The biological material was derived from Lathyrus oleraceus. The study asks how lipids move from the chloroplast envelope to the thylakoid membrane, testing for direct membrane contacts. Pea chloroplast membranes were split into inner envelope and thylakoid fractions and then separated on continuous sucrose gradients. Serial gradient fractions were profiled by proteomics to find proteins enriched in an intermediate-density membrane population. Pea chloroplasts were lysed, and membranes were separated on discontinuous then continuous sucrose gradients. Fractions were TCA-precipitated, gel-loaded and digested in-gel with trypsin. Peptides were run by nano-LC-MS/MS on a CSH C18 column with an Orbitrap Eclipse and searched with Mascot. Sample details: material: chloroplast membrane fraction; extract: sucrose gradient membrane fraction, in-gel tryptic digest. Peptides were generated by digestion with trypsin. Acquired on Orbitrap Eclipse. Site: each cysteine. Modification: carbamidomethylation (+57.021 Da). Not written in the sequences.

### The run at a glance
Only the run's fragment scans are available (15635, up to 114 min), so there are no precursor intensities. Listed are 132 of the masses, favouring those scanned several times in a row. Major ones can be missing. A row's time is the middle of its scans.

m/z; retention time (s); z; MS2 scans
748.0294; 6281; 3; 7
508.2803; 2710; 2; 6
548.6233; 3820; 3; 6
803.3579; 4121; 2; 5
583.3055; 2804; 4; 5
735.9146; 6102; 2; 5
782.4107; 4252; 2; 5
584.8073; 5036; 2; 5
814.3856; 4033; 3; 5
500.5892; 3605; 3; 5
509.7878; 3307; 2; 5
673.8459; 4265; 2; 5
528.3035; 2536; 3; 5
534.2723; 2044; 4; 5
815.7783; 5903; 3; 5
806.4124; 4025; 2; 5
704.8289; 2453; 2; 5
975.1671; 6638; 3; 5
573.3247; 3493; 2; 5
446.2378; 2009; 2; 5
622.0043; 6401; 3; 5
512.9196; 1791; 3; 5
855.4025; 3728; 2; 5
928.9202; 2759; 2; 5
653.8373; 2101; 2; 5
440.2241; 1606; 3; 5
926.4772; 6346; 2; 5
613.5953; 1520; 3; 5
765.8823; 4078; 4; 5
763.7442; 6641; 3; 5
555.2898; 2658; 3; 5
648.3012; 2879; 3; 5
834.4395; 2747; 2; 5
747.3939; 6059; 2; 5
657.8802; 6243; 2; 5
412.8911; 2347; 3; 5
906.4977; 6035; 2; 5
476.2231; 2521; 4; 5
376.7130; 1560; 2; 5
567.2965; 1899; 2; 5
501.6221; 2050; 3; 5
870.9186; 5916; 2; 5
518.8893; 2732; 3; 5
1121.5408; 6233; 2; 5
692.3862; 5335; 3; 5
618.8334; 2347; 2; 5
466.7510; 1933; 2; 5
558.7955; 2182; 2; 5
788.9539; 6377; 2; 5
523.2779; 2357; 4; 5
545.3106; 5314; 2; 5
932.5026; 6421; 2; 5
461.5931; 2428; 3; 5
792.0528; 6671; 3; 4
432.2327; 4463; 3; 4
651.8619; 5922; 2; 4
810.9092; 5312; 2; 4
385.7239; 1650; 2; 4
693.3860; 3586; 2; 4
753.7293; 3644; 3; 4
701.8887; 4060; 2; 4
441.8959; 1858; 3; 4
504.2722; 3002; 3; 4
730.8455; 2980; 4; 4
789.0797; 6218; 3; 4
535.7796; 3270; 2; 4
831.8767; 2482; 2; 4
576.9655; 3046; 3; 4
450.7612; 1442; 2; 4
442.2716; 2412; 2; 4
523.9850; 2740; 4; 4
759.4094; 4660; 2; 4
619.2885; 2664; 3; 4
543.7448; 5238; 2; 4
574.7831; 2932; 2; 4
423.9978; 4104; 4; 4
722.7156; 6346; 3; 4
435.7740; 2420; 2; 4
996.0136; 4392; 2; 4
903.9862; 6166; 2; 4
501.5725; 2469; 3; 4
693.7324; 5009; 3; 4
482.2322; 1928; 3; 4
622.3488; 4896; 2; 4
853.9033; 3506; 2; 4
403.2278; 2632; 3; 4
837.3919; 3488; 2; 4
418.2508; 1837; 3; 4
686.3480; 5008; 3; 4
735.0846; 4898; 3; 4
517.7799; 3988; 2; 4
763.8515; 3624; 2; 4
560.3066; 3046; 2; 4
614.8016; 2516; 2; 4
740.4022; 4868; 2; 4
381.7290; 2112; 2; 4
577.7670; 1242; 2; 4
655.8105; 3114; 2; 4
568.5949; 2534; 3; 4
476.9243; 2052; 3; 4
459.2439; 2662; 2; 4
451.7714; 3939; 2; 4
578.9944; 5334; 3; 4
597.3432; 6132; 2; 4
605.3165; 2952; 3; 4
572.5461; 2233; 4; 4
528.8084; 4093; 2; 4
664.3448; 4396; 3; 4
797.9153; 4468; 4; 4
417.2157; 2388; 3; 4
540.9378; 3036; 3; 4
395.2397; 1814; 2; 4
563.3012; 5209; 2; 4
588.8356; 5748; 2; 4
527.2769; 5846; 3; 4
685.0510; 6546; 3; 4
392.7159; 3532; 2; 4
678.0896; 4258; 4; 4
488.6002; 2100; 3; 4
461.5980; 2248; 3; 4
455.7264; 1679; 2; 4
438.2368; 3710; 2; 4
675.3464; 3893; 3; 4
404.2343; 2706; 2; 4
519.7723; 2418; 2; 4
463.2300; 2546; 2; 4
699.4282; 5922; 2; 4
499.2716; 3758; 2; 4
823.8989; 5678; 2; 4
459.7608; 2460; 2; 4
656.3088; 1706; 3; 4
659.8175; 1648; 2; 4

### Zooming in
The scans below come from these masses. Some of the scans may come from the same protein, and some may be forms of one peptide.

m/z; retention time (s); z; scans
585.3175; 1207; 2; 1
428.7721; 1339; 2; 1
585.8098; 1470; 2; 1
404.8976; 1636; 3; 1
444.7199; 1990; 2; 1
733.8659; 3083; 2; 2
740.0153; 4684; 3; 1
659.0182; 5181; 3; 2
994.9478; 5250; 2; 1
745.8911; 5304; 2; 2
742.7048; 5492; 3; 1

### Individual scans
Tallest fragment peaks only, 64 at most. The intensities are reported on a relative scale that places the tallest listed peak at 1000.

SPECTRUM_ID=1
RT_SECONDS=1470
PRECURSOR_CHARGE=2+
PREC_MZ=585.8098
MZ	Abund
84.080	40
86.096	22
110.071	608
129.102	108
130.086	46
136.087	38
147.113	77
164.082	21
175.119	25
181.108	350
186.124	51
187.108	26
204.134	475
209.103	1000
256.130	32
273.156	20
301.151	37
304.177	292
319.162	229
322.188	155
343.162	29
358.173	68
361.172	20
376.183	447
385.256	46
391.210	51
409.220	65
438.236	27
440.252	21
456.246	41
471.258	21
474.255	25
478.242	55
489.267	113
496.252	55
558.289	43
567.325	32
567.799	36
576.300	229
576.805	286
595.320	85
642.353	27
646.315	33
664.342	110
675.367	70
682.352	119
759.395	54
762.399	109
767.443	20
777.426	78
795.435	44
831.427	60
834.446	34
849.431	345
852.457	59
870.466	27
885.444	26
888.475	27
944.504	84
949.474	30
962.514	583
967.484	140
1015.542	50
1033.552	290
Annotated peaks:
147.113,y1 +K
204.134,y2 +G
319.162,y3 +N(+0.98)
376.183,y4 +G
489.267,y5 +I
576.300,y6 +S
675.367,y7 +V
762.399,y8 +S
849.431,y9 +S
962.514,y10 +L
1033.552,y11 +A
209.103,b2 +HA
322.188,b3 +L
409.220,b4 +S
496.252,b5 +S
595.320,b6 +V
682.352,b7 +S
795.435,b8 +I
852.457,b9 +G
967.484,b10 +N(+0.98)
129.102,y1-H2O
130.086,y1-NH3
186.124,y2-H2O
187.108,y2-NH3
301.151,y3-H2O
358.173,y4-H2O
558.289,y6-H2O
831.427,y9-H2O
944.504,y10-H2O
1015.542,y11-H2O
304.177,b3-H2O
391.210,b4-H2O
478.242,b5-H2O
664.342,b7-H2O
777.426,b8-H2O
834.446,b9-H2O
949.474,b10-H2O
181.108,a2
567.325,a6
767.443,a8
576.805,precursor-H2O^2
343.162,internal-IGN(+0.98)G
361.172,internal-SSVS
84.080,immonium K-NH3
86.096,immonium L/I
110.071,immonium H
Sequence: HALSSVSIGN(+0.98)GK
How sure: very high, 99%
From: PsbP C-terminal domain-containing protein (KIW84_035609, A0A9D4Y203)

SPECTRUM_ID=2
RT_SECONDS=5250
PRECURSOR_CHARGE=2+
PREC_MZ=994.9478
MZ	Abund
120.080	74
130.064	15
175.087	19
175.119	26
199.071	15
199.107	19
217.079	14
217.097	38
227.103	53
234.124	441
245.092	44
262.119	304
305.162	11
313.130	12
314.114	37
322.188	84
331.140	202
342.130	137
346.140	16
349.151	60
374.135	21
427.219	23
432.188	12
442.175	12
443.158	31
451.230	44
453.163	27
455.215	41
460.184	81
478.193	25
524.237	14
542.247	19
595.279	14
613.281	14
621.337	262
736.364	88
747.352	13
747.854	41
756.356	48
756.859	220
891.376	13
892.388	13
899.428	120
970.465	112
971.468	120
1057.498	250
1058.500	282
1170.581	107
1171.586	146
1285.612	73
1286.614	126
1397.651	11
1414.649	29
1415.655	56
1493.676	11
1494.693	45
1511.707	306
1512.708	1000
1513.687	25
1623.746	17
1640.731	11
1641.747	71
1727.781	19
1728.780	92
Annotated peaks:
175.119,y1 +R
322.188,y2 +F
451.230,y3 +E
621.337,y5 +GL
736.364,y6 +D
899.428,y7 +Y
970.465,y8 +A
1057.498,y9 +S
1170.581,y10 +L
1285.612,y11 +D
1414.649,y12 +E
1511.707,y13 +P
756.356,y13^2
1727.781,y15 +SE
262.119,b2 +NF
349.151,b3 +S
478.193,b4 +E
305.162,y2-NH3
747.352,y13-H2O^2
245.092,b2-NH3
331.140,b3-H2O
460.184,b4-H2O
234.124,a2
199.107,internal-EP-CO
227.103,internal-EP
342.130,internal-PED
455.215,internal-PEDL
542.247,internal-PEDLS
613.281,internal-PEDLSA
120.080,immonium F
971.468,y8 iso1
1058.500,y9 iso1
1171.586,y10 iso1
Sequence: NFSEPEDLSAYDGLEFR
How sure: very high, 99%
From: UOS1 (Q8S4X1)

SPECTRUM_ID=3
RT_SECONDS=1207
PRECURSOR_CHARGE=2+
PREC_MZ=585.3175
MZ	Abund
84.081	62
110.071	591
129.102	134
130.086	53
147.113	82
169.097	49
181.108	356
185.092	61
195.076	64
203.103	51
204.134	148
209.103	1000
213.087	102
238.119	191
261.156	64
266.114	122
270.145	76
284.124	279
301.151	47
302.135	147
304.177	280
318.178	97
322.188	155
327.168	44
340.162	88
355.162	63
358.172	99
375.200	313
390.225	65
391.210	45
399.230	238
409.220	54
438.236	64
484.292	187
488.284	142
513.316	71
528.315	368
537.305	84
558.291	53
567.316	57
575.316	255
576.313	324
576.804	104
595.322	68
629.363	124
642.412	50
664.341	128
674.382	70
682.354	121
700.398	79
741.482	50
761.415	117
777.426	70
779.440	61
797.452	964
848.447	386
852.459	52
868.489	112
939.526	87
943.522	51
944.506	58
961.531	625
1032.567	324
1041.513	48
Compared with scan 1, this peptide measures about 0.98 Da lighter. The peaks in common include that scan's b2, b3, b4, b6, b7, b9, y1 and y2. Moved by the same mass: scan 1's y3 to 318.178, y4 to 375.200, y5 to 488.284, y6 to 575.316, y7 to 674.382.
Annotated peaks:
147.113,y1 +K
204.134,y2 +G
318.178,y3 +N
375.200,y4 +G
488.284,y5 +I
575.316,y6 +S
674.382,y7 +V
761.415,y8 +S
848.447,y9 +S
961.531,y10 +L
1032.567,y11 +A
209.103,b2 +HA
322.188,b3 +L
409.220,b4 +S
595.322,b6 +SV
682.354,b7 +S
852.459,b9 +IG
129.102,y1-H2O
130.086,y1-NH3
301.151,y3-NH3
358.172,y4-NH3
558.291,y6-NH3
943.522,y10-H2O
944.506,y10-NH3
304.177,b3-H2O
391.210,b4-H2O
664.341,b7-H2O
777.426,b8-H2O
181.108,a2
576.313,precursor-H2O^2
576.804,precursor-NH3^2
84.081,immonium K-NH3
110.071,immonium H
Sequence: HALSSVSIGNGK
How sure: very high, 99%
From: PsbP C-terminal domain-containing protein (KIW84_035609, A0A9D4Y203)

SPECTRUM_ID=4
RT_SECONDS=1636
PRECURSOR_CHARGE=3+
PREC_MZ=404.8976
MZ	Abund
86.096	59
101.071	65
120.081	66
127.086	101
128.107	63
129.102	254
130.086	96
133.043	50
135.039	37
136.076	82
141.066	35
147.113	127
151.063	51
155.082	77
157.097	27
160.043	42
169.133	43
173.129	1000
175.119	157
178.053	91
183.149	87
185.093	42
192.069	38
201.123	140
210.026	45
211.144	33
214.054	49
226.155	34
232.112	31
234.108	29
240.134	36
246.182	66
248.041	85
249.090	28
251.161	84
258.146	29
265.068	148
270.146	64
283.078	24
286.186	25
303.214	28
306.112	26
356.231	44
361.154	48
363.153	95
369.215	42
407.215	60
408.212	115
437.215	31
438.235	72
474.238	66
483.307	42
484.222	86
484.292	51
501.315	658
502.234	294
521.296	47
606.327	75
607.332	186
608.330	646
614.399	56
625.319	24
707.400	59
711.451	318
Annotated peaks:
175.119,y1 +R
303.214,y2 +K
501.315,y4 +PT
251.161,y4^2
614.399,y5 +L
711.451,y6 +P
356.231,y6^2
249.090,b2 +TM(+15.99)
306.112,b3 +G
502.234,b5 +PV
286.186,y2-NH3
483.307,y4-H2O
484.292,y4-NH3
185.093,b2-CH4SO
438.235,b5-CH4SO
484.222,b5-H2O
474.238,a5
86.096,immonium L/I
Sequence: TM(+15.99)GPVPLPTKR
How sure: very high, 99%
From: Ribosomal 40S subunit protein S10A (KIW84_054756, A0A9D4WV44)

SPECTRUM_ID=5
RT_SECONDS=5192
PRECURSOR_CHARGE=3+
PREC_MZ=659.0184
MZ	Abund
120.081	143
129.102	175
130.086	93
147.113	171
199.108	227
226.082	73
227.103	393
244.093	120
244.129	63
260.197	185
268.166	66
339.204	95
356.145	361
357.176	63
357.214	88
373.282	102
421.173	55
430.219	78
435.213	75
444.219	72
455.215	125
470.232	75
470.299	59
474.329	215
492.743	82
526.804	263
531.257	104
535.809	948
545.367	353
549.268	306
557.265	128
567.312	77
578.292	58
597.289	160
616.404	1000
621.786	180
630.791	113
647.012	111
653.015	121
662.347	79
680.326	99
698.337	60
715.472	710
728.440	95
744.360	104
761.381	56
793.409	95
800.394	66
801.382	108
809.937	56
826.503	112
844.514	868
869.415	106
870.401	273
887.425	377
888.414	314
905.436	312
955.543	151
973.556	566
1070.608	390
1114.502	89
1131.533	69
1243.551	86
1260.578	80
Annotated peaks:
147.113,y1 +K
260.197,y2 +I
373.282,y3 +L
474.329,y4 +T
545.367,y5 +A
616.404,y6 +A
715.472,y7 +V
844.514,y8 +E
973.556,y9 +E
1070.608,y10 +P
535.809,y10^2
809.937,y15^2
244.093,b2 +QD
357.176,b3 +I
761.381,b6 +KEF
905.436,b8 +GS
1131.533,b10 +PE
1260.578,b11 +E
630.791,b11^2
680.326,b12^2 +V
129.102,y1-H2O
130.086,y1-NH3
826.503,y8-H2O
955.543,y9-H2O
526.804,y10-H2O^2
226.082,b2-H2O
597.289,b5-NH3
744.360,b6-NH3
800.394,b7-H2O
801.382,b7-NH3
887.425,b8-H2O
888.414,b8-NH3
444.219,b8-H2O^2
492.743,b9-H2O^2
1114.502,b10-NH3
557.265,b10-H2O^2
1243.551,b11-NH3
621.786,b11-H2O^2
653.015,precursor-H2O^3
199.108,internal-PE-CO
227.103,internal-PE
244.129,internal-AAT
356.145,internal-PEE
357.214,internal-DIK
421.173,internal-EFGS
455.215,internal-PEEV
120.081,immonium F
Sequence: QDIKEFGSPEEVAATLIK
How sure: very high, 99%
From: PsbP C-terminal domain-containing protein (KIW84_035609, A0A9D4Y203)

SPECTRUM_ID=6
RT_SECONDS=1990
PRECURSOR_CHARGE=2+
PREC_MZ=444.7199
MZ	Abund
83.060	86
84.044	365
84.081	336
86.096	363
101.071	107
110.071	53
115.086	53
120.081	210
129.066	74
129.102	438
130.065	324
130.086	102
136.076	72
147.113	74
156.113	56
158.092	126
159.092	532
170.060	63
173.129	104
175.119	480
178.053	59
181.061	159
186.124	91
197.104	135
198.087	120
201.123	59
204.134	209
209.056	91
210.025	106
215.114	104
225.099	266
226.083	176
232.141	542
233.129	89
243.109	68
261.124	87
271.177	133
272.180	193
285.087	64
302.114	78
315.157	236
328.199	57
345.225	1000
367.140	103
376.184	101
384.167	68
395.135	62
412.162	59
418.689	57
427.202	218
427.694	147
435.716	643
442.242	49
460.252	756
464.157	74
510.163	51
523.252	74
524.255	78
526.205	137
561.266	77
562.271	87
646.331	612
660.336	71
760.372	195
Annotated peaks:
175.119,y1 +R
232.141,y2 +G
345.225,y3 +L
460.252,y4 +D
646.331,y5 +W
760.372,y6 +N
243.109,b2 +QN
158.092,y1-NH3
328.199,y3-NH3
442.242,y4-H2O
315.157,y5-NH3^2
225.099,b2-H2O
226.083,b2-NH3
412.162,b3-NH3
526.205,b4-H2O
101.071,a1
215.114,a2
435.716,precursor-H2O^2
302.114,internal-WD
84.044,immonium Q-NH3
86.096,immonium L/I
159.092,immonium W
Sequence: QNWDLGR
How sure: very high, 99%
From: UOS1 (Q8S4X1)
Probably mixed in: DGKPYVM(+15.99)FGDGK, charge 3, m/z 443.88; its peaks: y1 147.113, y2 204.134, y4 376.184, y5 523.252, b5 561.266, b6 660.336

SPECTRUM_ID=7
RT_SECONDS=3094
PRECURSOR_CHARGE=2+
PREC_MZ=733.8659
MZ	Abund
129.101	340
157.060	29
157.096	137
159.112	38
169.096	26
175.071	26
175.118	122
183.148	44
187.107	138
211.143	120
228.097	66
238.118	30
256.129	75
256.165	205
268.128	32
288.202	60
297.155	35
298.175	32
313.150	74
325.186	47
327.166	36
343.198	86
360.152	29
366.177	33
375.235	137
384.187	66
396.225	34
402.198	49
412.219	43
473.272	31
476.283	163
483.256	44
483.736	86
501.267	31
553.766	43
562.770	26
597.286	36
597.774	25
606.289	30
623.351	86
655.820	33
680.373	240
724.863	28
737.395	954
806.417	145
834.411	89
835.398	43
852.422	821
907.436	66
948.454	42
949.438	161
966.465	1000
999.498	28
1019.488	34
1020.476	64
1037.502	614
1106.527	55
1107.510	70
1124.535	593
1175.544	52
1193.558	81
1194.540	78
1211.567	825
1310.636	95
Annotated peaks:
175.118,y1 +R
288.202,y2 +I
375.235,y3 +S
476.283,y4 +T
623.351,y5 +F
680.373,y6 +G
737.395,y7 +G
852.422,y8 +N(+0.98)
966.465,y9 +N
483.736,y9^2
1037.502,y10 +A
1124.535,y11 +S
562.770,y11^2
1211.567,y12 +S
606.289,y12^2
1310.636,y13 +V
655.820,y13^2
157.096,b2 +GV
256.165,b3 +V
343.198,b4 +S
501.267,b6 +SA
834.411,y8-H2O
835.398,y8-NH3
948.454,y9-H2O
949.438,y9-NH3
1019.488,y10-H2O
1020.476,y10-NH3
1106.527,y11-H2O
1107.510,y11-NH3
553.766,y11-H2O^2
1193.558,y12-H2O
1194.540,y12-NH3
597.286,y12-H2O^2
597.774,y12-NH3^2
325.186,b4-H2O
412.219,b5-H2O
483.256,b6-H2O
129.101,a2
473.272,a6
724.863,precursor-H2O^2
157.060,internal-SS-H2O
159.112,internal-VS-CO
169.096,internal-VS-H2O
175.071,internal-SS
187.107,internal-VS
360.152,internal-SSAN
Sequence: GVVSSANN(+0.98)GGFTSIR
How sure: very high, 99%
From: UOS1 (Q8S4X1)

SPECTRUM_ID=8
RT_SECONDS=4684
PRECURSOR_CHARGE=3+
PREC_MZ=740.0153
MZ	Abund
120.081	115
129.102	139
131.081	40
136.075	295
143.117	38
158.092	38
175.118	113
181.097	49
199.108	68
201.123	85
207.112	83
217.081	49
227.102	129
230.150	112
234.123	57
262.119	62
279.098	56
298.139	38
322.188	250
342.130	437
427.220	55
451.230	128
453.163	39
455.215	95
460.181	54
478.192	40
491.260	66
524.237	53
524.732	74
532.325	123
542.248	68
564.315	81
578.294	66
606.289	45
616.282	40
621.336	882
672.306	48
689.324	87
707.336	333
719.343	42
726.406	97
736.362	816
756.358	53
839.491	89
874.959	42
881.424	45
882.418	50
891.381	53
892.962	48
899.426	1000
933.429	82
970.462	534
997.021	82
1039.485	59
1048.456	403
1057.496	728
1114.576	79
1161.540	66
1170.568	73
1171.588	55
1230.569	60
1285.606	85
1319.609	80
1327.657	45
Compared with scan 2, the neutral mass is about 229.14 Da heavier. Shared peaks include that scan's y5, y6, y7, y8, y9, y10, y11 and y13^2. Shifted by that mass: scan 2's b2 to 491.260 (b4 here), b3 to 578.294 (b5 here), b4 to 707.336 (b6 here).
Annotated peaks:
175.118,y1 +R
322.188,y2 +F
451.230,y3 +E
564.315,y4 +L
621.336,y5 +G
736.362,y6 +D
899.426,y7 +Y
970.462,y8 +A
1057.496,y9 +S
1170.568,y10 +L
1285.606,y11 +D
756.358,y13^2 +PE
230.150,b2 +TK
491.260,b4 +NF
578.294,b5 +S
707.336,b6 +E
933.429,b8 +PE
1048.456,b9 +D
524.732,b9^2
1161.540,b10 +L
1319.609,b12 +SA
158.092,y1-NH3
1039.485,y9-H2O
689.324,b6-H2O
1230.569,b11-H2O
616.282,b11-NH3^2
199.108,internal-EP-CO
201.123,internal-LS
217.081,internal-SE
227.102,internal-EP
234.123,internal-NF-CO
262.119,internal-NF
279.098,internal-YD
342.130,internal-PED
455.215,internal-PEDL
478.192,internal-NFSE
542.248,internal-PEDLS
120.081,immonium F
136.075,immonium Y
Sequence: TKNFSEPEDLSAYDGLEFR
How sure: very high, 99%
From: UOS1 (Q8S4X1)

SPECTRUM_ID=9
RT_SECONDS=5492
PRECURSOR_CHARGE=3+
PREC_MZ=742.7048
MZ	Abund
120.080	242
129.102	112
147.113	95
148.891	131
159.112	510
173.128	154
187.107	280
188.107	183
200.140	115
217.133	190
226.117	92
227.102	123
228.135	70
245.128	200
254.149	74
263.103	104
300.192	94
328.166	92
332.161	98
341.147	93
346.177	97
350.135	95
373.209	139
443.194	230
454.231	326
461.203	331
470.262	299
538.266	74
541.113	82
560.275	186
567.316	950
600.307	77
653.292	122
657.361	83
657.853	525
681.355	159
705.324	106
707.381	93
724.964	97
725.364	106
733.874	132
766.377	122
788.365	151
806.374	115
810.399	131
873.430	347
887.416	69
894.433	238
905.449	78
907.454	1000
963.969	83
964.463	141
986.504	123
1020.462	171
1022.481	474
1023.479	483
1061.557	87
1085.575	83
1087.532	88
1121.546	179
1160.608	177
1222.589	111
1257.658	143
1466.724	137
Annotated peaks:
147.113,y1 +K
373.209,y3 +PE
470.262,y4 +P
567.316,y5 +P
681.355,y6 +N
810.399,y7 +E
907.454,y8 +P
454.231,y8^2
1022.481,y9 +D
1121.546,y10 +V
1222.589,y11 +T
1466.724,y13 +PF
733.874,y13^2
963.969,y17^2
187.107,b2 +SV
300.192,b3 +I
129.102,y1-H2O
986.504,b9-H2O
1087.532,b10-H2O
159.112,a2
217.133,internal-PF-CO
227.102,internal-EP
245.128,internal-PF
328.166,internal-PFT-H2O
332.161,internal-PFS
341.147,internal-PEN
346.177,internal-PFT
461.203,internal-PFSE
560.275,internal-PFTVD
705.324,internal-PFSEPF
120.080,immonium F
964.463,y17^2 iso1
1023.479,y9 iso1
Sequence: SVIPFSEPFTVDPENPPPEK
How sure: very high, 99%
From: UOS1 (Q8S4X1)

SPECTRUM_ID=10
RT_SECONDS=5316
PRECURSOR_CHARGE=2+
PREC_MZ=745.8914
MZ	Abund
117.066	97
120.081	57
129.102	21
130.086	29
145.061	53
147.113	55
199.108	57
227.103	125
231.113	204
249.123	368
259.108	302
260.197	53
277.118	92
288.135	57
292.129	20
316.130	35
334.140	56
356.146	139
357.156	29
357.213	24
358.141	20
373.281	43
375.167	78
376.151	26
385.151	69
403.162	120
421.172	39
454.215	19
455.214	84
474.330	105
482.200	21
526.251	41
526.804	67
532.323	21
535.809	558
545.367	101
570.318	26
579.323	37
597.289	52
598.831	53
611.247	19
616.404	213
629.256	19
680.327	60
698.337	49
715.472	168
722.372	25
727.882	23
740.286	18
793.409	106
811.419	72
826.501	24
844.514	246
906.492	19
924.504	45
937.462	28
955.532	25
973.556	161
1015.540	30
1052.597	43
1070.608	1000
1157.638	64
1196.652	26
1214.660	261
Against scan 5, the neutral mass is about 484.27 Da lighter. The peaks in common include that scan's y4, y5, y6, y7, y8, y9, y10 and y10^2. Shifted by that mass: scan 5's b6 to 277.118 (b2 here), b8 to 421.172 (b4 here).
Annotated peaks:
147.113,y1 +K
260.197,y2 +I
373.281,y3 +L
474.330,y4 +T
545.367,y5 +A
616.404,y6 +A
715.472,y7 +V
844.514,y8 +E
973.556,y9 +E
1070.608,y10 +P
535.809,y10^2
1157.638,y11 +S
579.323,y11^2
1214.660,y12 +G
277.118,b2 +EF
334.140,b3 +G
421.172,b4 +S
129.102,y1-H2O
130.086,y1-NH3
826.501,y8-H2O
1052.597,y10-H2O
526.804,y10-H2O^2
570.318,y11-H2O^2
1196.652,y12-H2O
598.831,y12-H2O^2
259.108,b2-H2O
316.130,b3-H2O
403.162,b4-H2O
629.256,b6-H2O
249.123,a2
117.066,internal-GS-CO
145.061,internal-GS
199.108,internal-PE-CO
227.103,internal-PE
292.129,internal-FGS
356.146,internal-PEE
357.213,internal-AATL
455.214,internal-PEEV
526.251,internal-PEEVA
597.289,internal-PEEVAA
120.081,immonium F
Sequence: EFGSPEEVAATLIK
How sure: very high, 99%
From: PsbP C-terminal domain-containing protein (KIW84_035609, A0A9D4Y203)

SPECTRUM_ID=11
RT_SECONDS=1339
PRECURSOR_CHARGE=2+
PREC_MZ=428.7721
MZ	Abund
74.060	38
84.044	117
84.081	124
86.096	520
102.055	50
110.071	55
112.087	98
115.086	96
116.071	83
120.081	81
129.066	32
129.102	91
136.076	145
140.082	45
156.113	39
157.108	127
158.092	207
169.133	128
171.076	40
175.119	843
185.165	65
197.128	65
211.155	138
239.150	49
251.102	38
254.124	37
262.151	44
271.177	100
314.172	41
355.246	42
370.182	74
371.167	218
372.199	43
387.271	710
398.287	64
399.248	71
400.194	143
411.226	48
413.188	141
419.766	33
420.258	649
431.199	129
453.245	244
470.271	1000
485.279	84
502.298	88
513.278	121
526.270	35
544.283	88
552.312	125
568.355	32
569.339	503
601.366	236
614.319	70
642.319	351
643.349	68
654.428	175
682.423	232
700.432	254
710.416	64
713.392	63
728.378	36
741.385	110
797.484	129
Annotated peaks:
175.119,y1 +R
387.271,y3 +VL
502.298,y4 +D
601.366,y5 +V
700.432,y6 +V
355.246,b3 +RVV
470.271,b4 +D
569.339,b5 +V
682.423,b6 +L
157.108,y1-H2O
158.092,y1-NH3
271.177,y2-NH3
239.150,b2-NH3
453.245,b4-NH3
552.312,b5-NH3
654.428,a6
419.766,precursor-H2O^2
420.258,precursor-NH3^2
314.172,internal-VVD
86.096,immonium L/I
112.087,immonium R-NH3
Sequence: RVVDVLR
How sure: very high, 99%
From: UOS1 (Q8S4X1)

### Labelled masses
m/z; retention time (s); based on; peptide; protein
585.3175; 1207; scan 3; HALSSVSIGNGK; PsbP C-terminal domain-containing protein (A0A9D4Y203)
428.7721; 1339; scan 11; RVVDVLR; UOS1 (Q8S4X1)
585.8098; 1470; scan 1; HALSSVSIGN(+0.98)GK; PsbP C-terminal domain-containing protein (A0A9D4Y203)
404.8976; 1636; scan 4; TM(+15.99)GPVPLPTKR; Ribosomal 40S subunit protein S10A (A0A9D4WV44)
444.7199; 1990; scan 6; QNWDLGR; UOS1 (Q8S4X1)
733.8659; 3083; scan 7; GVVSSANN(+0.98)GGFTSIR; UOS1 (Q8S4X1)
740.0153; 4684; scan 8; TKNFSEPEDLSAYDGLEFR; UOS1 (Q8S4X1)
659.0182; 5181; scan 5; QDIKEFGSPEEVAATLIK; PsbP C-terminal domain-containing protein (A0A9D4Y203)
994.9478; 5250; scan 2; NFSEPEDLSAYDGLEFR; UOS1 (Q8S4X1)
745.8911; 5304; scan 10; EFGSPEEVAATLIK; PsbP C-terminal domain-containing protein (A0A9D4Y203)
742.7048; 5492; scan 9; SVIPFSEPFTVDPENPPPEK; UOS1 (Q8S4X1)

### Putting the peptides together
- Scans 1, 3, 5 and 10: 3 peptides of PsbP C-terminal domain-containing protein (KIW84_035609, A0A9D4Y203). These scans cover residues 139-156 and 196-207 of its 239 residues.
- Scans 2, 6, 7, 8, 9 and 11: 6 peptides of UOS1 (Q8S4X1). These scans cover residues 100-106, 161-167, 326-359 and 575-594 of its 620 residues.